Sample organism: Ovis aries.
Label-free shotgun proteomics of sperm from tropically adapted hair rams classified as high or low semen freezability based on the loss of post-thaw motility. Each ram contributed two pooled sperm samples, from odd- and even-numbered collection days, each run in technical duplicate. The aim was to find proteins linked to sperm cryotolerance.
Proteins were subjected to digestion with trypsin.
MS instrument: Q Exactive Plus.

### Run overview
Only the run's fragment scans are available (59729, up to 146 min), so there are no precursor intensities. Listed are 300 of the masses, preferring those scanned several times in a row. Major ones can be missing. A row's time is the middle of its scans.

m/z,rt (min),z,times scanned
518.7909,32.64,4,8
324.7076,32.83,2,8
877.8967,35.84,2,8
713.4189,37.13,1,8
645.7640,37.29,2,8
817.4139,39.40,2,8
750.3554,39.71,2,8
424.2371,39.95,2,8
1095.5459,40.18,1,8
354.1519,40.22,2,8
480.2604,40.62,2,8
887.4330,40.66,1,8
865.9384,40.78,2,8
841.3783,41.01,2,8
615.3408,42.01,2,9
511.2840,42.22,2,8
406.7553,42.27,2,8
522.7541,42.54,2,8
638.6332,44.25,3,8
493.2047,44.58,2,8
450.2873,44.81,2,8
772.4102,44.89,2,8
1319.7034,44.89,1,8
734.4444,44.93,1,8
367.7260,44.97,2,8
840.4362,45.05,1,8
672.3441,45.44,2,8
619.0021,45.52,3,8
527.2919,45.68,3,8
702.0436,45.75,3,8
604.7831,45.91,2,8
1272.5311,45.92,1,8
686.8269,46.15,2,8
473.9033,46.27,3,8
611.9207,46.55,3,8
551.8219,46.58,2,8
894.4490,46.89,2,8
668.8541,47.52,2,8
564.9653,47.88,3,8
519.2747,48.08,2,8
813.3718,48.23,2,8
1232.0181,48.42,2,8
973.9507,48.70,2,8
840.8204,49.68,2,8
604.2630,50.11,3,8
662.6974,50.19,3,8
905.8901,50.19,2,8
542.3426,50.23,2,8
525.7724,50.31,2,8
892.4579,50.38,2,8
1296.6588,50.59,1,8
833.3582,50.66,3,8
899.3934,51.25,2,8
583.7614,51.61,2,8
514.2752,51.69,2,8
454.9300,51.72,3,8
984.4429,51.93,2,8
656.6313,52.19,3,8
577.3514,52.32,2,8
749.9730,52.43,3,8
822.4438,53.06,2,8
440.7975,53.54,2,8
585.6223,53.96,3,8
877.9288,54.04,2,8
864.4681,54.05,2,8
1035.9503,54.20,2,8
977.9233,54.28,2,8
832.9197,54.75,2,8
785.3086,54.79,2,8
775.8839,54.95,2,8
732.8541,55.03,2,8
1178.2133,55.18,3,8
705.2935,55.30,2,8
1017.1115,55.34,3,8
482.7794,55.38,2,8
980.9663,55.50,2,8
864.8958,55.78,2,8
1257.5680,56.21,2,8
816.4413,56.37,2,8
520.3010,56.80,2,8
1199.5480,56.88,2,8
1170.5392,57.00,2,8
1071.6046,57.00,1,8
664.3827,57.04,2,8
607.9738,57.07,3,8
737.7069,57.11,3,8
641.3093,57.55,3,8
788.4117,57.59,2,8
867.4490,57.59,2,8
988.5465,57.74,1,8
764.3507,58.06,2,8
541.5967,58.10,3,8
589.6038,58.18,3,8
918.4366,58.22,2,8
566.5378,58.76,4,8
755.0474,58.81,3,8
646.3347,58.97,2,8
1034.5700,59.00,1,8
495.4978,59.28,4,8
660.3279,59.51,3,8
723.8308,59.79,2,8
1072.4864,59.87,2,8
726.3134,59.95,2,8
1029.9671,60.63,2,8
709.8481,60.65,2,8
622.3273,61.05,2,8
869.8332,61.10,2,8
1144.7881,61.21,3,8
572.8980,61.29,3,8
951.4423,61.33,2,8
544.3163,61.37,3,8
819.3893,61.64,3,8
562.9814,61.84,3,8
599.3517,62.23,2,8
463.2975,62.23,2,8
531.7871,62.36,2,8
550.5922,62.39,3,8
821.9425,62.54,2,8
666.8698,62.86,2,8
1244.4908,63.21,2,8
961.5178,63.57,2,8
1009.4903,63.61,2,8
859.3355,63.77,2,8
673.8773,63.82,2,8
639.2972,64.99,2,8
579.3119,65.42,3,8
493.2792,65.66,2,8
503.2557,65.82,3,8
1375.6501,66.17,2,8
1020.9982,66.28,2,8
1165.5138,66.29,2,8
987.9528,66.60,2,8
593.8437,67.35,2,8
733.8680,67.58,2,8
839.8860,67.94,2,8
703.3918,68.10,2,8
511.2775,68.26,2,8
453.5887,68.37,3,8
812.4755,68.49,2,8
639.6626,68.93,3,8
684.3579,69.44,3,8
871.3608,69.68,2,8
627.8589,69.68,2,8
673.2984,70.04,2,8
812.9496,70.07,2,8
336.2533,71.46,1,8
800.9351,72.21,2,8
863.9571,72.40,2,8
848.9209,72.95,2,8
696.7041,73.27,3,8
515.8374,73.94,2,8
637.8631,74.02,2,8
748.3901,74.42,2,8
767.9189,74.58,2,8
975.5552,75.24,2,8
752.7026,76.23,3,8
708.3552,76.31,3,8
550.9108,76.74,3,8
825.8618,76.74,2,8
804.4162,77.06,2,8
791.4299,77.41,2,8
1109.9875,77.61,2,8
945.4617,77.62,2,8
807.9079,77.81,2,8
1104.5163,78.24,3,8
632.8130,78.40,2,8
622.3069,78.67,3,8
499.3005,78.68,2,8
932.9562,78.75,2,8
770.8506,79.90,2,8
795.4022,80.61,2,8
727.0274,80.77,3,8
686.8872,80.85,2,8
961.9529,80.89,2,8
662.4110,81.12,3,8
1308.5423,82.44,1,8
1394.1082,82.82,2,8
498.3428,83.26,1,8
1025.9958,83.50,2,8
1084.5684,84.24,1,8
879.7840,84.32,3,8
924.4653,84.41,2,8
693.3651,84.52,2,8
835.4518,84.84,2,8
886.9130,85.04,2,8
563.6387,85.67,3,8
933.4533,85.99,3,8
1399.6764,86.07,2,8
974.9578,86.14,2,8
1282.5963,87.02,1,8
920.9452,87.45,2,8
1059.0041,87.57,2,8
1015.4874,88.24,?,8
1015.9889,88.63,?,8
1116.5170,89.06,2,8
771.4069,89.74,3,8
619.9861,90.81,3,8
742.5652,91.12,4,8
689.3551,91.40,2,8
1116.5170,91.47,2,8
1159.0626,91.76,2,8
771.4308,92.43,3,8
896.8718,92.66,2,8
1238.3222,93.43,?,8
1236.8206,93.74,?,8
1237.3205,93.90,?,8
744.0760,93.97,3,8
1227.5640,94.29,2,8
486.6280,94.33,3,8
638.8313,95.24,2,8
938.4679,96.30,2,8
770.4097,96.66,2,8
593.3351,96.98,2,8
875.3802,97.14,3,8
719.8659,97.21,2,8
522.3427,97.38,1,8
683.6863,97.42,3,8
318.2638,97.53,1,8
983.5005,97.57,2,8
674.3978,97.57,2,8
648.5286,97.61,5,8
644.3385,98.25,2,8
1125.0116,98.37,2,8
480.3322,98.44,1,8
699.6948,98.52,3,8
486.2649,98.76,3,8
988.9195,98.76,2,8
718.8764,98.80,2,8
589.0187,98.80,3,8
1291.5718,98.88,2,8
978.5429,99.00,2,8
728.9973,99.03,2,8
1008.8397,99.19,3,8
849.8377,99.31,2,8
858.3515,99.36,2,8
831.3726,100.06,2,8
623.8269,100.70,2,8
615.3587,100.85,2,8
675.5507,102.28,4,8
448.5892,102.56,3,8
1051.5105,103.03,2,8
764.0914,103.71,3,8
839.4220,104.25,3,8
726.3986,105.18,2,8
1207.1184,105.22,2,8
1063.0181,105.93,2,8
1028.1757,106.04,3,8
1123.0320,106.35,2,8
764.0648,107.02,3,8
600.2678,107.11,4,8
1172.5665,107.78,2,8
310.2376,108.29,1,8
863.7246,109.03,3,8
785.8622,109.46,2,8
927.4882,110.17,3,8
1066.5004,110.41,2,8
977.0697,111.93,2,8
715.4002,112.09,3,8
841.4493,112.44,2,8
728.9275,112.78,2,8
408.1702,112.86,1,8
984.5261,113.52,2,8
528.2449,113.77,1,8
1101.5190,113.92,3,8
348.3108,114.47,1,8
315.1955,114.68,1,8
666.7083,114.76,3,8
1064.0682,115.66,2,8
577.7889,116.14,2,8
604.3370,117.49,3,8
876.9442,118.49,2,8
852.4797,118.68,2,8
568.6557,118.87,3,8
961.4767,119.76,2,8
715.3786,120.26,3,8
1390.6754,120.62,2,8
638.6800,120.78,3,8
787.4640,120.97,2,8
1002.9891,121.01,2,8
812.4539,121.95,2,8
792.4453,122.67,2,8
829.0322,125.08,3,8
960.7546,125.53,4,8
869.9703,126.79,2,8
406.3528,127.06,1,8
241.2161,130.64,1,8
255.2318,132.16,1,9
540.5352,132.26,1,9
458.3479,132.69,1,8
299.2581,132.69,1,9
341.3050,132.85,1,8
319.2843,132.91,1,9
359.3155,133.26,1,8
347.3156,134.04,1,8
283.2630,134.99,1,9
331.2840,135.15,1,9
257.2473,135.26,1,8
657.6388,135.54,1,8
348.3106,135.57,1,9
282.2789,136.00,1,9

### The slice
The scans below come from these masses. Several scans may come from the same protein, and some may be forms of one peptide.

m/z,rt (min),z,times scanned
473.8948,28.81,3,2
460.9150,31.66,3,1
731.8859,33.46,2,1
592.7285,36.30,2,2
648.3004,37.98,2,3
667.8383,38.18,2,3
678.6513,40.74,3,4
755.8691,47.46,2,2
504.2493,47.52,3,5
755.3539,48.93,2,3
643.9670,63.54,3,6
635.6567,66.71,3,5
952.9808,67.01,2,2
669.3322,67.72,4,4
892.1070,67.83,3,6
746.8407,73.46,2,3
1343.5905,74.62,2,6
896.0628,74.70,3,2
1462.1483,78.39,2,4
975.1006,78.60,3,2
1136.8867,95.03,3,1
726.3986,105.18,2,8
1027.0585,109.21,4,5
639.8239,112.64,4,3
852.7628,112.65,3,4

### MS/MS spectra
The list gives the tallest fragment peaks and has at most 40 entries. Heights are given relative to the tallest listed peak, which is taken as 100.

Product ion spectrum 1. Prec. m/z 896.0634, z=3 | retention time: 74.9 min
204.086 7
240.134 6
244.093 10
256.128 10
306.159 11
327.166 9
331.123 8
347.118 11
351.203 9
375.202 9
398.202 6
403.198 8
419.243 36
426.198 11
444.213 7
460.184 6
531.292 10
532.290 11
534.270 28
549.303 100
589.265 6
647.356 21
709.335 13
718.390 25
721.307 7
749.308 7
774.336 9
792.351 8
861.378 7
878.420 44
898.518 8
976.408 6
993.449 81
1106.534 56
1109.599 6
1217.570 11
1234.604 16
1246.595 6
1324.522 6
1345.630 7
Ranking: {"VGTADYGGASDQSDQQLDC(cam)ALDLMR": "99%"}
From: Capping actin protein of muscle Z-line subunit beta (CAPZB, A0AC11B728)
Marked peaks: y8 at 993.449; y9 at 1106.534; y7 at 878.420; y3 at 419.243; y4 at 534.270; y6 at 718.390; y5 at 647.356; b5-H2O at 426.198; y10-NH3 at 1217.570; y2 at 306.159; DQ internal at 244.093; b9-H2O at 774.336; SDQ internal at 331.123; b9 at 792.351; y11-NH3 at 1345.630; b5 at 444.213; b8 at 721.307; b10-H2O at 861.378; b14 at 1324.522; b3-H2O at 240.134; b6-H2O at 589.265; LDC(cam)A internal at 460.184; b11-H2O at 976.408

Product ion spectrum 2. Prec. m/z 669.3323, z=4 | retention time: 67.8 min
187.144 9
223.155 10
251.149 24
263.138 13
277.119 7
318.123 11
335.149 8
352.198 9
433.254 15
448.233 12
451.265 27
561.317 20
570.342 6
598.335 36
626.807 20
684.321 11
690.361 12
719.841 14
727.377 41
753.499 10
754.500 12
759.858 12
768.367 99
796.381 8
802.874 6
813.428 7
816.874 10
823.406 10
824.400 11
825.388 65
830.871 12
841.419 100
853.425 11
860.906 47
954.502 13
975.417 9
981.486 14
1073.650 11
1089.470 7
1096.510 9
Ranking: {"HLTVFENLANPADRDQYELLC(cam)R": "99%"}
From: Signal recognition particle receptor subunit beta (JEQ12_001804, A0A836AQP3)
Marked peaks: b7 at 841.419; y12++ at 768.367; y13++ at 825.388; y14++ at 860.906; b6 at 727.377; b5 at 598.335; b4 at 451.265; b2 at 251.149; y4 at 561.317; y9++ at 626.807; b4-H2O at 433.254; y11++ at 719.841; y7 at 981.486; b8 at 954.502; y3 at 448.233; y5 at 690.361; y12-NH3++ at 759.858; b7-NH3 at 824.400; y10++ at 684.321; y2-NH3 at 318.123; y6 at 853.425; y13-NH3++ at 816.874; b7-H2O at 823.406; a2 at 223.155; y8 at 1096.510; b3 at 352.198; y2 at 335.149; a7 at 813.428; FE internal at 277.119; a5 at 570.342

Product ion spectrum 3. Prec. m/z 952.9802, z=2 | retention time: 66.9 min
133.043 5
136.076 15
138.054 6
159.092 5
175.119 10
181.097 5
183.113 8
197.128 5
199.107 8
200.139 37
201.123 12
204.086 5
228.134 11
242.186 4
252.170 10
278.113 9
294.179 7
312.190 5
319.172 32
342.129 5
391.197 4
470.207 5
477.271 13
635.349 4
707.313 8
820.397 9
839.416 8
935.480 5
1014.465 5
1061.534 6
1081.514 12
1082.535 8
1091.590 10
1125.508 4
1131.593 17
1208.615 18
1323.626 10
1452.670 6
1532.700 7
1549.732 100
Ranking: {"NLKPEDFQLLC(cam)LDGSR": "99%"}
From: a variant or close relative of Signal recognition particle receptor subunit beta (JEQ12_001804, A0A836AQP3)
Marked peaks: y13 at 1549.732; a2 at 200.139; y3 at 319.172; y10 at 1208.615; b2 at 228.134; y11 at 1323.626; y1 at 175.119; y7 at 820.397; y6 at 707.313; y14++ at 839.416; y13-NH3 at 1532.700; y9 at 1061.534; y12 at 1452.670; PED internal at 342.129; immonium C(cam) at 133.043; LK internal at 242.186

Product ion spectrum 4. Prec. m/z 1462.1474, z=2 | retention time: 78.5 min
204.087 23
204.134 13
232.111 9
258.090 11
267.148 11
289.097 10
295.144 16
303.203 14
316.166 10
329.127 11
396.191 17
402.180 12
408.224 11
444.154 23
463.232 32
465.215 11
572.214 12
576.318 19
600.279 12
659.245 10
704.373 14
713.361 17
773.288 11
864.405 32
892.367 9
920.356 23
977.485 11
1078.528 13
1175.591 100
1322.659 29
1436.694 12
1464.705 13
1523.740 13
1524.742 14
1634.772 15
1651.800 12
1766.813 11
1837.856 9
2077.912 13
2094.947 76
Ranking: {"FFTSSC(cam)VPC(cam)ADQSNFPTLC(cam)QLC(cam)VGK": "99%"}
From: Signal recognition particle receptor subunit beta (JEQ12_001804, A0A836AQP3)
Marked peaks: y10 at 1175.591; y18 at 2094.947; y4 at 463.232; y7 at 864.405; y11 at 1322.659; PC(cam)AD internal at 444.154; y5 at 576.318; PTLC(cam)QL internal at 713.361; b3 at 396.191; b2 at 295.144; y14-NH3 at 1634.772; y3 at 303.203; y6 at 704.373; y13 isotope at 1524.742; y9 at 1078.528; y2 at 204.134; y13 at 1523.740; y18-NH3 at 2077.912; PC(cam)ADQ internal at 572.214; LC(cam)Q internal at 402.180; y14 at 1651.800; y12 at 1436.694; PTLC(cam)Q internal at 600.279; b4-H2O at 465.215; PC(cam) internal at 258.090; PC(cam)A internal at 329.127; y15 at 1766.813; y8 at 977.485; a2 at 267.148; C(cam)Q internal at 289.097; PC(cam)ADQS internal at 659.245; y16 at 1837.856

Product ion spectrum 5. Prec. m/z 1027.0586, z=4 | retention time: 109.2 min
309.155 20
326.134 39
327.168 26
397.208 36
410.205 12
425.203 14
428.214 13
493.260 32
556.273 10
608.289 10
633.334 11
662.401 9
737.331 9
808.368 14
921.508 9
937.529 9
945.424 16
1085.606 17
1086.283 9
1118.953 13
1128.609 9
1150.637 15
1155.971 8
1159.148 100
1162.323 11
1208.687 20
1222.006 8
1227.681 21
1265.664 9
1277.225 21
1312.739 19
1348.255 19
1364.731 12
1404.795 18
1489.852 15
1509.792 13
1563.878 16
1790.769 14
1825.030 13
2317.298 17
Ranking: {"(pyro)-QVDVPTQTGAFGILAAHVPTLQVLRPGLVVVHAEDGTTSK": "90%"}
From: ATP synthase F(1) complex subunit delta, mitochondrial (JEQ12_016755, A0A8N7XJE2)
Marked peaks: y22++ at 1159.148; b3 at 326.134; a4 at 397.208; y5 at 493.260; PTQ internal at 327.168; y36+++ at 1227.681; y24++ at 1277.225; PTQ-H2O internal at 309.155; y23++ at 1208.687; y25++ at 1312.739; y26++ at 1348.255; y27++ at 1404.795; y22 at 2317.298; y9 at 945.424; y22-NH3++ at 1150.637; y29++ at 1489.852; b4 at 425.203; y8 at 808.368; PTQT internal at 428.214; y33+++ at 1118.953; y15 at 1509.792; PTQTGA internal at 556.273; y6 at 608.289; y7 at 737.331

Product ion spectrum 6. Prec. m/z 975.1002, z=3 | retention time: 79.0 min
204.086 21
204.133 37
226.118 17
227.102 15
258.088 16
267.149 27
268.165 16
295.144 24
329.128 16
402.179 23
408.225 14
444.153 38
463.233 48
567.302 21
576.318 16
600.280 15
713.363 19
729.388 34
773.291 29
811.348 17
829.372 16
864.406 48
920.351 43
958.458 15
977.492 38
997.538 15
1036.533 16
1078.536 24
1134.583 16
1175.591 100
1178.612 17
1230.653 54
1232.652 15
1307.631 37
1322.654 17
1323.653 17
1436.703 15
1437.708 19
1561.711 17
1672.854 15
The same neutral mass as scan 4, in a different charge state and at about the same time. Recurring here: scan 4's y4, y5, y7, y8, y9, y10, y11 and y12.
Ranking: {"FFTSSC(cam)VPC(cam)ADQSNFPTLC(cam)QLC(cam)VGK": "90%"}
From: Signal recognition particle receptor subunit beta (JEQ12_001804, A0A836AQP3)
Marked peaks: y10 at 1175.591; y4 at 463.233; y7 at 864.406; y8 at 977.492; PC(cam)AD internal at 444.153; y2 at 204.133; a2 at 267.149; y9 at 1078.536; b2 at 295.144; LC(cam)Q internal at 402.179; y12 isotope at 1437.708; PTLC(cam)QL internal at 713.363; y11 isotope at 1323.653; b7-H2O at 811.348; y11 at 1322.654; y5 at 576.318; PC(cam) internal at 258.088; PC(cam)A internal at 329.128; y12 at 1436.703; PTLC(cam)Q internal at 600.280

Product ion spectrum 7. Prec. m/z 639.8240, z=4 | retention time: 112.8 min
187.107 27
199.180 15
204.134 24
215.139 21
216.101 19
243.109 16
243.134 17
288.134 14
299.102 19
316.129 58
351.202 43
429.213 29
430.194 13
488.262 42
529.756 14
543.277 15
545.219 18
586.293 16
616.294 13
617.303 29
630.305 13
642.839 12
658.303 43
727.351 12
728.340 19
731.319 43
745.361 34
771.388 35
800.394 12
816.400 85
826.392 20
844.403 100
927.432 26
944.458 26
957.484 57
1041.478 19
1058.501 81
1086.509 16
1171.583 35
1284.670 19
Ranking: {"SVDGKEDLIWELLNQAQEHFGK": "99%"}
From: Signal recognition particle receptor subunit beta (JEQ12_001804, A0A836AQP3)
Marked peaks: b8 at 844.403; y7 at 816.400; y9 at 1058.501; WE internal at 316.129; b9 at 957.484; y3 at 351.202; b7 at 731.319; y4 at 488.262; y10 at 1171.583; y6 at 745.361; y5 at 617.303; IWE internal at 429.213; b2 at 187.107; y8-NH3 at 927.432; y8 at 944.458; y2 at 204.134; EL-CO internal at 215.139; b8-H2O at 826.392; y11 at 1284.670; y9-NH3 at 1041.478; y6-NH3 at 728.340; EL internal at 243.134; y10++ at 586.293; NQ internal at 243.109; WE-CO internal at 288.134; y9++ at 529.756; b6 at 616.294; DGKE internal at 430.194; y11++ at 642.839; y6-H2O at 727.351; y13++ at 800.394

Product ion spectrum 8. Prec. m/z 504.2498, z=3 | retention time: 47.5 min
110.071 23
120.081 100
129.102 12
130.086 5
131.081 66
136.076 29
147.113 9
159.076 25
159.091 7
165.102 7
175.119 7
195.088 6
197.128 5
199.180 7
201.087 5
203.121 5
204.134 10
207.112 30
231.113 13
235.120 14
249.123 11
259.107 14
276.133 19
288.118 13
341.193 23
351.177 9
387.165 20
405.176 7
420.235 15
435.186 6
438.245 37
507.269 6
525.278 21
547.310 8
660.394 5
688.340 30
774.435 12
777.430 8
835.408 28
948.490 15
Ranking: {"SAEFQLFYSPHGK": "99%"}
From: Signal recognition particle receptor subunit beta (JEQ12_001804, A0A836AQP3)
Marked peaks: immonium F at 120.081; a2 at 131.081; y4 at 438.245; y6 at 688.340; immonium Y at 136.076; y7 at 835.408; b2 at 159.076; y3 at 341.193; immonium H at 110.071; y5 at 525.278; EFQ-H2O internal at 387.165; FQ internal at 276.133; y4-H2O at 420.235; y8 at 948.490; PH internal at 235.120; b3 at 288.118; y1-H2O at 129.102; y2 at 204.134; y1 at 147.113; EFQ internal at 405.176; HG internal at 195.088; y5-H2O at 507.269; b4 at 435.186; y1-NH3 at 130.086; AE internal at 201.087

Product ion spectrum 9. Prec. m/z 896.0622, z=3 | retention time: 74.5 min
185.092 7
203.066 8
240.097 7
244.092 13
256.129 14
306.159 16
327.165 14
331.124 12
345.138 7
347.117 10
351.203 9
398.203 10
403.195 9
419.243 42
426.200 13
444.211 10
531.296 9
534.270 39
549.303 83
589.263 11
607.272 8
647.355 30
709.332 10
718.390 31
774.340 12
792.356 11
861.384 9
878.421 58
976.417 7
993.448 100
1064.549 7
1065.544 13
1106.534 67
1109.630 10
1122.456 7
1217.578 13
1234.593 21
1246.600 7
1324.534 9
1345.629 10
The same precursor as scan 1 and at about the same time. The peaks in common include scan 1's y2, y3, y4, y5, y6, y7, y8 and y9.
Ranking: {"VGTADYGGASDQSDQQLDC(cam)ALDLMR": "99%"}
From: Capping actin protein of muscle Z-line subunit beta (CAPZB, A0AC11B728)
Marked peaks: y8 at 993.448; y9 at 1106.534; y7 at 878.421; y3 at 419.243; y4 at 534.270; y6 at 718.390; y5 at 647.355; y10 at 1234.593; y2 at 306.159; DQ internal at 244.092; b5-H2O at 426.200; b9-H2O at 774.340; SDQ internal at 331.124; b6-H2O at 589.263; b9 at 792.356; y11-NH3 at 1345.629; b5 at 444.211; b14 at 1324.534; SD internal at 203.066; b6 at 607.272; GTAD internal at 345.138

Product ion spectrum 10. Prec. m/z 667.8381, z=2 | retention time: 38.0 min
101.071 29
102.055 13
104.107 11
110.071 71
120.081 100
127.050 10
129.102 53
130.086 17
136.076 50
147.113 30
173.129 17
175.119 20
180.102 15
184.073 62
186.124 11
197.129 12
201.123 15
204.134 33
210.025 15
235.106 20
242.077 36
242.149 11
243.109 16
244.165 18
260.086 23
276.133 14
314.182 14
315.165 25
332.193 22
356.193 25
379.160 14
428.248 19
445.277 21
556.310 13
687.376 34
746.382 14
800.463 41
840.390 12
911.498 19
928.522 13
Ranking: {"GSDFQLNQLQGK": "99%"}
From: Signal recognition particle receptor subunit beta (JEQ12_001804, A0A836AQP3)
Marked peaks: immonium F at 120.081; y1-H2O at 129.102; y7 at 800.463; b3-H2O at 242.077; y6 at 687.376; y2 at 204.134; y1 at 147.113; immonium Q at 101.071; y3-NH3 at 315.165; QLN internal at 356.193; b3 at 260.086; y3 at 332.193; y4 at 445.277; y4-NH3 at 428.248; y8-NH3 at 911.498; y1-NH3 at 130.086; NQ internal at 243.109; FQ internal at 276.133; y3-H2O at 314.182; y8 at 928.522; y5-NH3 at 556.310; QL internal at 242.149; y2-H2O at 186.124; b2-H2O at 127.050

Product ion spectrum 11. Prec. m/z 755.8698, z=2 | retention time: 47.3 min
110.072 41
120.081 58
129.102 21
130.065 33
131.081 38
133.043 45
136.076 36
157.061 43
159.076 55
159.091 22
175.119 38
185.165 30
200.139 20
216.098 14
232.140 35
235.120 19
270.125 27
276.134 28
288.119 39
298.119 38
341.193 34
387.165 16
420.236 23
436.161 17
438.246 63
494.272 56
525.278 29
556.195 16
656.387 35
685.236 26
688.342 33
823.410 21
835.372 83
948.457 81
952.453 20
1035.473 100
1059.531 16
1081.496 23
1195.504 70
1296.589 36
Same neutral mass as scan 8, in a different charge state and at about the same time. Recurring here: scan 8's b2, b3, y3, y4, y5 and y6.
Ranking: {"SAEFQLFYSPHGK": "99%"}
From: Signal recognition particle receptor subunit beta (JEQ12_001804, A0A836AQP3)
Marked peaks: y4 at 438.246; immonium F at 120.081; b2 at 159.076; immonium H at 110.072; b3 at 288.119; a2 at 131.081; immonium Y at 136.076; y3 at 341.193; y6 at 688.342; y5 at 525.278; y4-H2O at 420.236; y1-H2O at 129.102; y9-NH3 at 1059.531

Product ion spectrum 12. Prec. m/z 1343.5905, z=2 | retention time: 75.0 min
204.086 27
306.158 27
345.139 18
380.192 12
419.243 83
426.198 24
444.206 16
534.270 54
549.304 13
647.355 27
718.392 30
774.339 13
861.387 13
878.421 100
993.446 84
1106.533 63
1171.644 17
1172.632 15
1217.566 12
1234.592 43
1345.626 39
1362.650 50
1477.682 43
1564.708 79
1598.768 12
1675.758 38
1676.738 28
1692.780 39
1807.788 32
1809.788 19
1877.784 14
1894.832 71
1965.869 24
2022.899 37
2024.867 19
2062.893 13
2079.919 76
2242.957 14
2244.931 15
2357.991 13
Same neutral mass as scan 9, at another charge and at about the same time. Shared peaks include scan 9's y3, y4, y5, y6, y7, y8, y9 and y10.
Ranking: {"VGTADYGGASDQSDQQLDC(cam)ALDLMR": "99%"}
From: Capping actin protein of muscle Z-line subunit beta (CAPZB, A0AC11B728)
Marked peaks: y7 at 878.421; y8 at 993.446; y3 at 419.243; y13 at 1564.708; y19 at 2079.919; y16 at 1894.832; y9 at 1106.533; y4 at 534.270; y11 at 1362.650; y12 at 1477.682; y10 at 1234.592; y14 at 1692.780; y11-NH3 at 1345.626; y14-NH3 at 1675.758; y18 at 2022.899; y15 at 1807.788; y6 at 718.392; y5 at 647.355; y2 at 306.158; y17 at 1965.869; b5-H2O at 426.198; GTAD internal at 345.139; b5 at 444.206; y20 at 2242.957; y16-NH3 at 1877.784; y19-NH3 at 2062.893; b9-H2O at 774.339; y21 at 2357.991; b10-H2O at 861.387; y10-NH3 at 1217.566

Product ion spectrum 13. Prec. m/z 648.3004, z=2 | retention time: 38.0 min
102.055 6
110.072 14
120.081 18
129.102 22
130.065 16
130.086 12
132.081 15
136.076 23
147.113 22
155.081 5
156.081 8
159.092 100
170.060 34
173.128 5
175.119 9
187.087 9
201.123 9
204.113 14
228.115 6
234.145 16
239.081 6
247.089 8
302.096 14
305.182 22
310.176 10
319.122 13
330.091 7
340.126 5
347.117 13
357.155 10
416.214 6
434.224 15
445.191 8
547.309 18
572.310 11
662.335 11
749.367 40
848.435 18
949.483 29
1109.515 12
Ranking: {"WC(cam)TVSDLEASK": "99%"}
From: Signal recognition particle receptor subunit beta (JEQ12_001804, A0A836AQP3)
Marked peaks: immonium W at 159.092; y7 at 749.367; y9 at 949.483; y1 at 147.113; y3 at 305.182; y1-H2O at 129.102; y5 at 547.309; y8 at 848.435; y2 at 234.145; y4 at 434.224; b2 at 347.117; a2 at 319.122; y10 at 1109.515; y1-NH3 at 130.086; y6 at 662.335; TV internal at 201.123; SDLE internal at 445.191; y4-H2O at 416.214; immonium E at 102.055; TV-CO internal at 173.128

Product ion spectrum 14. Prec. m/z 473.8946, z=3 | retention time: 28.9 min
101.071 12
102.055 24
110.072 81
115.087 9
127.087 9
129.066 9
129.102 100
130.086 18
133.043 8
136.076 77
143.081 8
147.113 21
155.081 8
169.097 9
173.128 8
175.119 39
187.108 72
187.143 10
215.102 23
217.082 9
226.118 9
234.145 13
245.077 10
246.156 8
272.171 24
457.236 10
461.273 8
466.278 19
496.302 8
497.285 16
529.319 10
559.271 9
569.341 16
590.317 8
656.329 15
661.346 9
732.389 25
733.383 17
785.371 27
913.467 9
Ranking: {"VDEYKEC(cam)HLAR": "99%"}
From: Signal recognition particle receptor subunit beta (JEQ12_001804, A0A836AQP3)
Marked peaks: immonium H at 110.072; immonium Y at 136.076; a2 at 187.108; y1 at 175.119; y6 at 785.371; immonium E at 102.055; b2 at 215.102; y5 at 656.329; y7++ at 457.236; DE internal at 245.077; y7 at 913.467; DE-CO internal at 217.082; y4 at 496.302; immonium C(cam) at 133.043; y2 at 246.156

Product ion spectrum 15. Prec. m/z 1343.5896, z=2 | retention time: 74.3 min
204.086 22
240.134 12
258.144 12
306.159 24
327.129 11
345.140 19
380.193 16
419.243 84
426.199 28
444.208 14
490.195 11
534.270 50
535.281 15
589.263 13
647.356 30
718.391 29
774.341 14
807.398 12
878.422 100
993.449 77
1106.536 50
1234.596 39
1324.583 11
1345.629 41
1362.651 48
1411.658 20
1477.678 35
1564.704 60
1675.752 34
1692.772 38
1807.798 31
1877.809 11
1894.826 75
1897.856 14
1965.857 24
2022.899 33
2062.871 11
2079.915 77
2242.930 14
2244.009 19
Same neutral mass as scan 9, at another charge and at about the same time. The peaks in common include scan 9's y3, y4, y5, y6, y7, y8, y9 and y10.
Ranking: {"VGTADYGGASDQSDQQLDC(cam)ALDLMR": "99%"}
From: Capping actin protein of muscle Z-line subunit beta (CAPZB, A0AC11B728)
Marked peaks: y7 at 878.422; y3 at 419.243; y19 at 2079.915; y8 at 993.449; y16 at 1894.826; y13 at 1564.704; y9 at 1106.536; y4 at 534.270; y11 at 1362.651; y11-NH3 at 1345.629; y10 at 1234.596; y14 at 1692.772; y12 at 1477.678; y18 at 2022.899; y15 at 1807.798; y5 at 647.356; y6 at 718.391; b5-H2O at 426.199; y17 at 1965.857; y2 at 306.159; GTAD internal at 345.140; b5 at 444.208; b9-H2O at 774.341; b6-H2O at 589.263; b3 at 258.144; b3-H2O at 240.134; y19-NH3 at 2062.871; y16-NH3 at 1877.809

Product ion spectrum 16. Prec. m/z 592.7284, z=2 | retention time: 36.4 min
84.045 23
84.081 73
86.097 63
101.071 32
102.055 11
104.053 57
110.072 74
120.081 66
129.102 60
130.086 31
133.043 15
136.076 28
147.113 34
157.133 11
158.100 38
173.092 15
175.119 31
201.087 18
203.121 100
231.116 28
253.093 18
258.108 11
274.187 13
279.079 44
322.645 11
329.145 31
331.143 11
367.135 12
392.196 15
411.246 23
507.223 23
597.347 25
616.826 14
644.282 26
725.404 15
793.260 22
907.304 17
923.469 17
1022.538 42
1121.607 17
Ranking: {"C(pyrocam)YSFHDNMK": "70%"}
From: Signal recognition particle receptor subunit beta (JEQ12_001804, A0A836AQP3), if the peptide is right
Marked peaks: immonium H at 110.072; immonium K-NH3 at 84.081; immonium F at 120.081; y1-H2O at 129.102; immonium M at 104.053; a2 at 279.079; y1 at 147.113; y1-NH3 at 130.086; immonium Y at 136.076; y5 at 644.282; y4 at 507.223; b6 at 793.260; b7 at 907.304; y3 at 392.196; HDN internal at 367.135; y5++ at 322.645

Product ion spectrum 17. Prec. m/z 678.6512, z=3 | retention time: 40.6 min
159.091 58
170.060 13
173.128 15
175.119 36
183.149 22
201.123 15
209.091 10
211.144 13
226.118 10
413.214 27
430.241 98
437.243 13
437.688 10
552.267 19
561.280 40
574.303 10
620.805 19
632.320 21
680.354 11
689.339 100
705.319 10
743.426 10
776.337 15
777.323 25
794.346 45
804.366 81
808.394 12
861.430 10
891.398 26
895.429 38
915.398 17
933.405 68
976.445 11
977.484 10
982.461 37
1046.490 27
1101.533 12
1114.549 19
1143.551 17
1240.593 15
Ranking: {"WSNKYDPPLEDGAMPSAR": "99%"}
From: Capping actin protein of muscle Z-line subunit beta (CAPZB, A0AC11B728)
Marked peaks: y7 at 689.339; y4 at 430.241; y8 at 804.366; y9 at 933.405; immonium W at 159.091; b6 at 794.346; y5 at 561.280; y1 at 175.119; y10 at 1046.490; y4-NH3 at 413.214; b7 at 891.398; b6-NH3 at 777.323; PL-CO internal at 183.149; y6 at 632.320; y12++ at 620.805; PPLED internal at 552.267; y11 at 1143.551; y9-H2O at 915.398; y12 at 1240.593; b6-H2O at 776.337; PL internal at 211.144; b9 at 1101.533; b7-NH3++ at 437.688

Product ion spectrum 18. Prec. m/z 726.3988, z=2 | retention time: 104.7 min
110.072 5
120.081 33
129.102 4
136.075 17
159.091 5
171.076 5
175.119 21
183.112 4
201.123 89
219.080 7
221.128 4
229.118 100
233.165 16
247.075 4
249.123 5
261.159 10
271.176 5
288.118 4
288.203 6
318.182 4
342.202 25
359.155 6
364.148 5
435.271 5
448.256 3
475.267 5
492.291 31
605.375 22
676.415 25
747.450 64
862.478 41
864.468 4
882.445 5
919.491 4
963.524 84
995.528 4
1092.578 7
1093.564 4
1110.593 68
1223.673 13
Ranking: {"DLLFTDAAIGFLR": "99%"}
From: Signal recognition particle receptor subunit beta (JEQ12_001804, A0A836AQP3)
Marked peaks: b2 at 229.118; a2 at 201.123; y9 at 963.524; y10 at 1110.593; y7 at 747.450; y8 at 862.478; immonium F at 120.081; y4 at 492.291; y6 at 676.415; b3 at 342.202; y5 at 605.375; y1 at 175.119; LF-CO internal at 233.165; y11 at 1223.673; LF internal at 261.159; y10-H2O at 1092.578; y2 at 288.203; TDAA internal at 359.155; FT internal at 249.123; FTD internal at 364.148; y2-NH3 at 271.176; y3 at 435.271; y4-NH3 at 475.267; y10-NH3 at 1093.564; TDA internal at 288.118; FT-CO internal at 221.128; IGF internal at 318.182

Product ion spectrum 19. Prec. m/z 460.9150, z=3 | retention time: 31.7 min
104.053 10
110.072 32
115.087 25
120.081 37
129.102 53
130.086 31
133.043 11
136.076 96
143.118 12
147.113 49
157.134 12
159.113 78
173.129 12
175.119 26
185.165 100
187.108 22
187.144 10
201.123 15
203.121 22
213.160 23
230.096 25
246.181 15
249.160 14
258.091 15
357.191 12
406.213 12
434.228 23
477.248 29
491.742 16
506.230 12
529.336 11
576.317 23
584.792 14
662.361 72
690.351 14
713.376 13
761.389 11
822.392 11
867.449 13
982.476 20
Ranking: {"VLSVDGPHVAC(cam)VK": "99%"}
From: Signal recognition particle receptor subunit beta (JEQ12_001804, A0A836AQP3)
Marked peaks: a2 at 185.165; SV-CO internal at 159.113; y1-H2O at 129.102; y1 at 147.113; immonium H at 110.072; y1-NH3 at 130.086; y4 at 477.248; y5 at 576.317; b2 at 213.160; y8++ at 434.228; SV internal at 187.108; y9 at 982.476; y9++ at 491.742; LS internal at 201.123; y2 at 246.181; y11++ at 584.792; y6 at 713.376; y8 at 867.449; y3 at 406.213; LS-CO internal at 173.129; y6++ at 357.191; immonium C(cam) at 133.043

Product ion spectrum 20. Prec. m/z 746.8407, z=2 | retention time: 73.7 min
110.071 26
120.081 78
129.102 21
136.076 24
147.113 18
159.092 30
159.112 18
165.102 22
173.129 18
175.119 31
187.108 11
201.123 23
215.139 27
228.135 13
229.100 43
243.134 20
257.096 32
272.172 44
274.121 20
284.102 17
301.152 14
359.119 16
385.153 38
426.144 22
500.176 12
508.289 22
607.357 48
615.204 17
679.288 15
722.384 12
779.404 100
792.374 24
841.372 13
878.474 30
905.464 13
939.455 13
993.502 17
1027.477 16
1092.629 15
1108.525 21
Ranking: {"C(pyrocam)LQDDVGDVSFVR": "75%"}
From: Signal recognition particle receptor subunit beta (JEQ12_001804, A0A836AQP3), if the peptide is right
Marked peaks: y7 at 779.404; immonium F at 120.081; y5 at 607.357; a2 at 229.100; b3 at 385.153; b2 at 257.096; y1 at 175.119; y8 at 878.474; y4 at 508.289; y10 at 1108.525; VS-CO internal at 159.112; b5 at 615.204; y9 at 993.502; QDD internal at 359.119; b4 at 500.176; y6 at 722.384; VS internal at 187.108

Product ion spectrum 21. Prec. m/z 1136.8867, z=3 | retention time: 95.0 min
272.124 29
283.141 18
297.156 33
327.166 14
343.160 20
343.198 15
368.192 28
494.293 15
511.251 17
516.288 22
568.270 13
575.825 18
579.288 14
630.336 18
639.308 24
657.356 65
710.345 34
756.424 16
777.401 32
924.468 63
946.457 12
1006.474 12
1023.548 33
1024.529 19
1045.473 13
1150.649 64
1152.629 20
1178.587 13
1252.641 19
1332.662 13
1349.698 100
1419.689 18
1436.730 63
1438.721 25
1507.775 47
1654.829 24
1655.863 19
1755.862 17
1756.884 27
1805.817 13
Ranking: {"AEAAPAQAPAAGPGQMSFTFASPTQVFFNGANVR": "99%"}
From: ATP synthase F(1) complex subunit delta, mitochondrial (JEQ12_016755, A0A8N7XJE2)
Marked peaks: y12 at 1349.698; y13 at 1436.730; y8 at 924.468; y14 at 1507.775; b8 at 710.345; y9 at 1023.548; PAQ internal at 297.156; y7 at 777.401; b3 at 272.124; APAQ internal at 368.192; y15 at 1654.829; b7 at 639.308; y5 at 516.288; b4 at 343.160; y11 at 1252.641; y6 at 630.336; PGQ internal at 283.141; y16 at 1755.862; b6 at 511.251; PTQ internal at 327.166; y12-NH3 at 1332.662

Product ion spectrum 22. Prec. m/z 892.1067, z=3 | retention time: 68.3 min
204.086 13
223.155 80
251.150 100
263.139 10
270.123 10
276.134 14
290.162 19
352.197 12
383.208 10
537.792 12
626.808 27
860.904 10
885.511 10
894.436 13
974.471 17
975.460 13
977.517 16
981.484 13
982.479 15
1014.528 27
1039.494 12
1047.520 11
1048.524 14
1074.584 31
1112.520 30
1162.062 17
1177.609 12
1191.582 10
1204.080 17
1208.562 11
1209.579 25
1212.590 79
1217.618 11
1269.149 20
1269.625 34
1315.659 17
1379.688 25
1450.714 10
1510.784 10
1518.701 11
The same neutral mass as scan 2, in a different charge state. Shared peaks include scan 2's b2, b3, y7, y9++ and y14++.
Ranking: {"HLTVFENLANPADRDQYELLC(cam)R": "90%"}
From: Signal recognition particle receptor subunit beta (JEQ12_001804, A0A836AQP3)
Marked peaks: b2 at 251.150; a2 at 223.155; y20++ at 1212.590; y18++ at 1112.520; y9++ at 626.808; y16++ at 974.471; y20-NH3++ at 1204.080; y19++ at 1162.062; y7 isotope at 982.479; y7 at 981.484; b3 at 352.197; y12-NH3 at 1518.701; y14++ at 860.904

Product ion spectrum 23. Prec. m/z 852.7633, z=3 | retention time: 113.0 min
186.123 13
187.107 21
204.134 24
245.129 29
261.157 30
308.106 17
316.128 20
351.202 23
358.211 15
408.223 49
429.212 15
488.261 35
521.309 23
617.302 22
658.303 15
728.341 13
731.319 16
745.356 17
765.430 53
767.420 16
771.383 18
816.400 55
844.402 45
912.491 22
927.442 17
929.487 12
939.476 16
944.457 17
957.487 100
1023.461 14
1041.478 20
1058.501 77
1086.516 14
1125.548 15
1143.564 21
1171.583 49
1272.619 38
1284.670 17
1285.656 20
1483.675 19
The same neutral mass as scan 7, in a different charge state and at about the same time. Recurring here: that scan's y4, y5, y6, y7, y8, y9, y10 and y11.
Ranking: {"SVDGKEDLIWELLNQAQEHFGK": "99%"}
From: Signal recognition particle receptor subunit beta (JEQ12_001804, A0A836AQP3)
Marked peaks: b9 at 957.487; y9 at 1058.501; y7 at 816.400; y10 at 1171.583; b8 at 844.402; b11 at 1272.619; y4 at 488.261; y2 at 204.134; y3 at 351.202; y5 at 617.302; b10 at 1143.564; b2 at 187.107; y9-NH3 at 1041.478; WE internal at 316.128; y11 at 1284.670; y8 at 944.457; y6 at 745.356; b7 at 731.319; b9-H2O at 939.476; b10-H2O at 1125.548; IWE internal at 429.212; y6-NH3 at 728.341; y2-H2O at 186.123; a9 at 929.487

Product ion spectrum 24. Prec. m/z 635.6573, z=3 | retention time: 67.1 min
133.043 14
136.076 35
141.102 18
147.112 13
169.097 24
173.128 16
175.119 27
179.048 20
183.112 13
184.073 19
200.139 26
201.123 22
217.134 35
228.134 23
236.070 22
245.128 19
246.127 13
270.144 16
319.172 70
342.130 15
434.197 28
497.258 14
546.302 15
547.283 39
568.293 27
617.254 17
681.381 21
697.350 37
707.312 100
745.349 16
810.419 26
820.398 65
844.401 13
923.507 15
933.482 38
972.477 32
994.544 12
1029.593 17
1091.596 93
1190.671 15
The same neutral mass as scan 3, in a different charge state and at about the same time. Recurring here: scan 3's b2, y1, y3, y6 and y7.
Ranking: {"NLKPEDFQLLC(cam)LDGSR": "99%"}
From: a variant or close relative of Signal recognition particle receptor subunit beta (JEQ12_001804, A0A836AQP3)
Marked peaks: y6 at 707.312; y3 at 319.172; y7 at 820.398; y5 at 547.283; y8 at 933.482; b6 at 697.350; b8 at 972.477; y4 at 434.197; y1 at 175.119; a2 at 200.139; b2 at 228.134; PEDFQ internal at 617.254; PED internal at 342.130; immonium C(cam) at 133.043
Another precursor seems to contribute: ISSVQSIVPALEIANAHR, 3+, precursor 635.69. Ions: b2 at 201.123; y4 at 497.258; y5 at 568.293; y6 at 681.381; y7 at 810.419; y8 at 923.507; y9 at 994.544; y10 at 1091.596; y11 at 1190.671

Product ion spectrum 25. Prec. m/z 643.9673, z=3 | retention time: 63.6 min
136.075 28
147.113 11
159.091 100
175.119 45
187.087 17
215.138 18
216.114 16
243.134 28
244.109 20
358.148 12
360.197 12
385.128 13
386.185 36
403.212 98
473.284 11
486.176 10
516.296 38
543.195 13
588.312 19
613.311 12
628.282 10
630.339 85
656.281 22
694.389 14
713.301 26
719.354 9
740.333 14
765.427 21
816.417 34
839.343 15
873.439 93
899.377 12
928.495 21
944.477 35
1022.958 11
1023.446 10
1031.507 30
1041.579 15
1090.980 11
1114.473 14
Ranking: {"SC(cam)HTGLGWSAGWNIPMR": "99%"}
From: Signal recognition particle receptor subunit beta (JEQ12_001804, A0A836AQP3)
Marked peaks: immonium W at 159.091; y3 at 403.212; y7 at 873.439; y5 at 630.339; y1 at 175.119; y4 at 516.296; y3-NH3 at 386.185; y8 at 944.477; y6 at 816.417; y9 at 1031.507; b7 at 713.301; b6 at 656.281; GW internal at 244.109; GW-CO internal at 216.114; b11 at 1114.473; b5 at 543.195; b3 at 385.128; GWN internal at 358.148; b8 at 899.377; y5-NH3 at 613.311; a6 at 628.282; b4 at 486.176

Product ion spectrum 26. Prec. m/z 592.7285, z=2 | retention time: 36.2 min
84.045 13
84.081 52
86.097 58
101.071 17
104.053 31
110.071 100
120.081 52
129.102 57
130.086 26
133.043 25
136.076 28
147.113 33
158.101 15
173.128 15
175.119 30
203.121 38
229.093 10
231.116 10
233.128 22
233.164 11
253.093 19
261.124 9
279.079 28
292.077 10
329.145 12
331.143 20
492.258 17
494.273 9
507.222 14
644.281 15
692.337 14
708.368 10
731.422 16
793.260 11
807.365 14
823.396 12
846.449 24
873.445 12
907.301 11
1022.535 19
Ranking: {"C(pyrocam)YSFHDNMK": "70%"}
From: Signal recognition particle receptor subunit beta (JEQ12_001804, A0A836AQP3), if the peptide is right
Marked peaks: immonium H at 110.071; y1-H2O at 129.102; immonium K-NH3 at 84.081; immonium F at 120.081; y1 at 147.113; immonium M at 104.053; immonium Y at 136.076; a2 at 279.079; y1-NH3 at 130.086; y5 at 644.281; y4 at 507.222; b7 at 907.301; b6 at 793.260; y2-NH3 at 261.124

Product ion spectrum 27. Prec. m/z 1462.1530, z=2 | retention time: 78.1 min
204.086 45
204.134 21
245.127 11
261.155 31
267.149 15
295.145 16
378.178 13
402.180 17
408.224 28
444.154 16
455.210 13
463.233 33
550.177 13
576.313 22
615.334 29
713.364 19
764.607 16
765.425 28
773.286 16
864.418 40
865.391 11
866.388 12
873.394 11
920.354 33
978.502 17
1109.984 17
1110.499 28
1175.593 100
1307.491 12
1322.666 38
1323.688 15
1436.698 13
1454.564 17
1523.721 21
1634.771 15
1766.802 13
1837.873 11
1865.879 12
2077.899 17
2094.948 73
Same precursor as scan 4 and at about the same time. Recurring here: scan 4's y7, y10, y11, y12, y13, y15, y16 and y18.
Ranking: {"FFTSSC(cam)VPC(cam)ADQSNFPTLC(cam)QLC(cam)VGK": "99%"}
From: Signal recognition particle receptor subunit beta (JEQ12_001804, A0A836AQP3)
Marked peaks: y10 at 1175.593; y18 at 2094.948; y7 at 864.418; y11 at 1322.666; y4 at 463.233; y5 at 576.313; y13 at 1523.721; y2 at 204.134; PTLC(cam)QL internal at 713.364; y18-NH3 at 2077.899; LC(cam)Q internal at 402.180; b2 at 295.145; PC(cam)AD internal at 444.154; y14-NH3 at 1634.771; a2 at 267.149; b3-H2O at 378.178; y15 at 1766.802; y12 at 1436.698; y16 at 1837.873; FP internal at 245.127

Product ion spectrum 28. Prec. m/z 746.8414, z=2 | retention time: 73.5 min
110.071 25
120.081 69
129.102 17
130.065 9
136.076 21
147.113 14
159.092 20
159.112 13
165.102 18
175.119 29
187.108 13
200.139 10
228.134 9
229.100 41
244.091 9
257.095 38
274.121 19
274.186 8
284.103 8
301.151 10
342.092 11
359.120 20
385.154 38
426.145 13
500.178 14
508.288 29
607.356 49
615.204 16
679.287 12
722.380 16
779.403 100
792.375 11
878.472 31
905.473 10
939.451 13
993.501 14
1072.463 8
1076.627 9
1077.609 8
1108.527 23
Ranking: {"C(pyrocam)LQDDVGDVSFVR": "75%"}
From: Signal recognition particle receptor subunit beta (JEQ12_001804, A0A836AQP3), if the peptide is right
Marked peaks: y7 at 779.403; immonium F at 120.081; y5 at 607.356; a2 at 229.100; b3 at 385.154; b2 at 257.095; y8 at 878.472; y4 at 508.288; y1 at 175.119; y10 at 1108.527; QDD internal at 359.120; b5 at 615.204; y6 at 722.380; y9 at 993.501; b4 at 500.178; VS-CO internal at 159.112; VS internal at 187.108; QD internal at 244.091; y2 at 274.186

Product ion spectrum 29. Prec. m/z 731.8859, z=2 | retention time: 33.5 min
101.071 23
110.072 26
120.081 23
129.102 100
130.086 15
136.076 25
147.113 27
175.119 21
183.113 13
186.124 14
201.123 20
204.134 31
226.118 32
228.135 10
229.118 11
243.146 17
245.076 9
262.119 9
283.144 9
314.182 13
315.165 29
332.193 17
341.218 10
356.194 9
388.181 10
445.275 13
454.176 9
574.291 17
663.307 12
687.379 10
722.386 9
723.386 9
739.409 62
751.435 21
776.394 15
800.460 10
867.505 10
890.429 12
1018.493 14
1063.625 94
Against scan 10, this peptide measures about 128.10 Da heavier. Shared peaks include scan 10's y1, y2, y3, y4, y6 and y7. Moved by the same mass: that scan's b3 to 388.181 (b4 here).
Ranking: {"KGSDFQLNQLQGK": "99%"}
From: Signal recognition particle receptor subunit beta (JEQ12_001804, A0A836AQP3)
Marked peaks: y1-H2O at 129.102; y2 at 204.134; y3-NH3 at 315.165; y1 at 147.113; immonium Q at 101.071; immonium F at 120.081; y3 at 332.193; b7 at 776.394; y1-NH3 at 130.086; b9 at 1018.493; b2 at 186.124; y3-H2O at 314.182; y4 at 445.275; b8 at 890.429; b6 at 663.307; y6 at 687.379; b4 at 388.181; y7 at 800.460; QLN internal at 356.194

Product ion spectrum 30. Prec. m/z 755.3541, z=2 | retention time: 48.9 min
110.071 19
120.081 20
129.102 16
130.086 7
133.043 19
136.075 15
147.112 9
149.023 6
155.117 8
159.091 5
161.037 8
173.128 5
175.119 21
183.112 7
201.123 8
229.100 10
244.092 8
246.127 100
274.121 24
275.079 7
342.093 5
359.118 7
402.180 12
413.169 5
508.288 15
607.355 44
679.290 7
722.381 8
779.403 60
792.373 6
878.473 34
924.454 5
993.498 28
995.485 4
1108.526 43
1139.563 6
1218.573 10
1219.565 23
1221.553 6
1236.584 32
Ranking: {"C(cam)LQDDVGDVSFVR": "99%"}
From: Signal recognition particle receptor subunit beta (JEQ12_001804, A0A836AQP3)
Marked peaks: a2 at 246.127; y7 at 779.403; y5 at 607.355; y10 at 1108.526; y8 at 878.473; y11 at 1236.584; y9 at 993.498; b2 at 274.121; y11-NH3 at 1219.565; y1 at 175.119; immonium F at 120.081; a1 at 133.043; y4 at 508.288; b3 at 402.180; y11-H2O at 1218.573; QD internal at 244.092; y6 at 722.381; QDD internal at 359.118

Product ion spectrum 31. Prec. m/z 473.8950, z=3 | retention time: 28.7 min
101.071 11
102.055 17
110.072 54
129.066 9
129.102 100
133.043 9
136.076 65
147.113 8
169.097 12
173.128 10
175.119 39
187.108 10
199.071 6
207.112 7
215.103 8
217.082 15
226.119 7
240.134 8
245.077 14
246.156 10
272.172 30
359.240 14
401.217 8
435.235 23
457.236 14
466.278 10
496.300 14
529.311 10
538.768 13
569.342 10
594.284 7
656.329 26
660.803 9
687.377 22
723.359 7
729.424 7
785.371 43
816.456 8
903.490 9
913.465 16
Same precursor as scan 14 and at about the same time. Recurring here: that scan's b2, y1, y2, y4, y5, y6, y7 and y7++.
Ranking: {"VDEYKEC(cam)HLAR": "99%"}
From: Signal recognition particle receptor subunit beta (JEQ12_001804, A0A836AQP3)
Marked peaks: immonium Y at 136.076; immonium H at 110.072; y6 at 785.371; y1 at 175.119; y5 at 656.329; immonium E at 102.055; y7 at 913.465; DE-CO internal at 217.082; y3 at 359.240; y4 at 496.300; DE internal at 245.077; y7++ at 457.236; y8++ at 538.768; y2 at 246.156; a2 at 187.108; y10++ at 660.803; immonium C(cam) at 133.043; b2 at 215.103; y9-H2O++ at 594.284

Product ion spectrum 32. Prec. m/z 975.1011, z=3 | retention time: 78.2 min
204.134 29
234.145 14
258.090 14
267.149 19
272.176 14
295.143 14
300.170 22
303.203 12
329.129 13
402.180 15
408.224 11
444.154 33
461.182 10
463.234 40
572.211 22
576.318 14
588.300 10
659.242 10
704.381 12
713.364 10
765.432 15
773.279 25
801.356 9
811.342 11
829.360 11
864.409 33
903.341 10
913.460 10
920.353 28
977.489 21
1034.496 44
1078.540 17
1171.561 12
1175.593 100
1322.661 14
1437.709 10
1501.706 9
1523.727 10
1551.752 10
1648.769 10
Same neutral mass as scan 4, at another charge and at about the same time. Recurring here: that scan's y5, y6, y7, y8, y9, y10, y11 and y13.
Ranking: {"FFTSSC(cam)VPC(cam)ADQSNFPTLC(cam)QLC(cam)VGK": "99%"}
From: Signal recognition particle receptor subunit beta (JEQ12_001804, A0A836AQP3)
Marked peaks: y10 at 1175.593; y4 at 463.234; y7 at 864.409; PC(cam)AD internal at 444.154; y2 at 204.134; PC(cam)ADQ internal at 572.211; y8 at 977.489; a2 at 267.149; y9 at 1078.540; LC(cam)Q internal at 402.180; b2 at 295.143; y5 at 576.318; PC(cam) internal at 258.090; y11 at 1322.661; PC(cam)A internal at 329.129; y6 at 704.381; y3 at 303.203; b7-H2O at 811.342; b7 at 829.360; PC(cam)ADQS internal at 659.242; PTLC(cam)QL internal at 713.364; y10++ at 588.300; y13 at 1523.727; a7 at 801.356

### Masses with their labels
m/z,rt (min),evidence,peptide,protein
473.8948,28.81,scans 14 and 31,VDEYKEC(cam)HLAR,Signal recognition particle receptor subunit beta (A0A836AQP3)
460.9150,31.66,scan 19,VLSVDGPHVAC(cam)VK,Signal recognition particle receptor subunit beta (A0A836AQP3)
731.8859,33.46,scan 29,KGSDFQLNQLQGK,Signal recognition particle receptor subunit beta (A0A836AQP3)
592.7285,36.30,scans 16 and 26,C(pyrocam)YSFHDNMK (uncertain),"Signal recognition particle receptor subunit beta (A0A836AQP3), if the peptide is right"
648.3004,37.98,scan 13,WC(cam)TVSDLEASK,Signal recognition particle receptor subunit beta (A0A836AQP3)
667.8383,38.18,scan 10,GSDFQLNQLQGK,Signal recognition particle receptor subunit beta (A0A836AQP3)
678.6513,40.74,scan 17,WSNKYDPPLEDGAMPSAR,CAPZB
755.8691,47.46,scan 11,SAEFQLFYSPHGK,Signal recognition particle receptor subunit beta (A0A836AQP3)
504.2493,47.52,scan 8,SAEFQLFYSPHGK,Signal recognition particle receptor subunit beta (A0A836AQP3)
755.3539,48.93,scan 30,C(cam)LQDDVGDVSFVR,Signal recognition particle receptor subunit beta (A0A836AQP3)
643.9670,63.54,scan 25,SC(cam)HTGLGWSAGWNIPMR,Signal recognition particle receptor subunit beta (A0A836AQP3)
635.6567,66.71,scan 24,NLKPEDFQLLC(cam)LDGSR,a variant or close relative of Signal recognition particle receptor subunit beta (A0A836AQP3)
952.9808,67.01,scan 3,NLKPEDFQLLC(cam)LDGSR,a variant or close relative of Signal recognition particle receptor subunit beta (A0A836AQP3)
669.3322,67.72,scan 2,HLTVFENLANPADRDQYELLC(cam)R,Signal recognition particle receptor subunit beta (A0A836AQP3)
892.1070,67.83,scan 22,HLTVFENLANPADRDQYELLC(cam)R,Signal recognition particle receptor subunit beta (A0A836AQP3)
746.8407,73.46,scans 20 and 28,C(pyrocam)LQDDVGDVSFVR (uncertain),"Signal recognition particle receptor subunit beta (A0A836AQP3), if the peptide is right"
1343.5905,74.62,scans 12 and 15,VGTADYGGASDQSDQQLDC(cam)ALDLMR,CAPZB
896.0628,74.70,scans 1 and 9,VGTADYGGASDQSDQQLDC(cam)ALDLMR,CAPZB
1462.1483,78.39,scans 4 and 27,FFTSSC(cam)VPC(cam)ADQSNFPTLC(cam)QLC(cam)VGK,Signal recognition particle receptor subunit beta (A0A836AQP3)
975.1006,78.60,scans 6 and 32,FFTSSC(cam)VPC(cam)ADQSNFPTLC(cam)QLC(cam)VGK,Signal recognition particle receptor subunit beta (A0A836AQP3)
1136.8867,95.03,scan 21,AEAAPAQAPAAGPGQMSFTFASPTQVFFNGANVR,"ATP synthase F(1) complex subunit delta, mitochondrial (A0A8N7XJE2)"
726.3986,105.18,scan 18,DLLFTDAAIGFLR,Signal recognition particle receptor subunit beta (A0A836AQP3)
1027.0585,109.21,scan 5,(pyro)-QVDVPTQTGAFGILAAHVPTLQVLRPGLVVVHAEDGTTSK,"ATP synthase F(1) complex subunit delta, mitochondrial (A0A8N7XJE2)"
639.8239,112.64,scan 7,SVDGKEDLIWELLNQAQEHFGK,Signal recognition particle receptor subunit beta (A0A836AQP3)
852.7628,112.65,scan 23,SVDGKEDLIWELLNQAQEHFGK,Signal recognition particle receptor subunit beta (A0A836AQP3)

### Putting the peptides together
- Scans 1, 9, 12, 15 and 17: 2 peptides of Capping actin protein of muscle Z-line subunit beta (CAPZB, A0AC11B728). These scans cover residues 19-43 and 104-121 of its 301 residues.
- Scans 2, 3, 4, 6, 7, 8, 10, 11, 13, 14, 18, 19, 22, 23, 24, 25, 27, 29, 30, 31 and 32: 13 peptides of Signal recognition particle receptor subunit beta (JEQ12_001804, A0A836AQP3) or of its close relatives. Scans 16, 20, 26 and 28 may belong here too.
- Scans 5 and 21: 2 peptides of ATP synthase F(1) complex subunit delta, mitochondrial (JEQ12_016755, A0A8N7XJE2). These scans cover residues 23-96 of its 168 residues.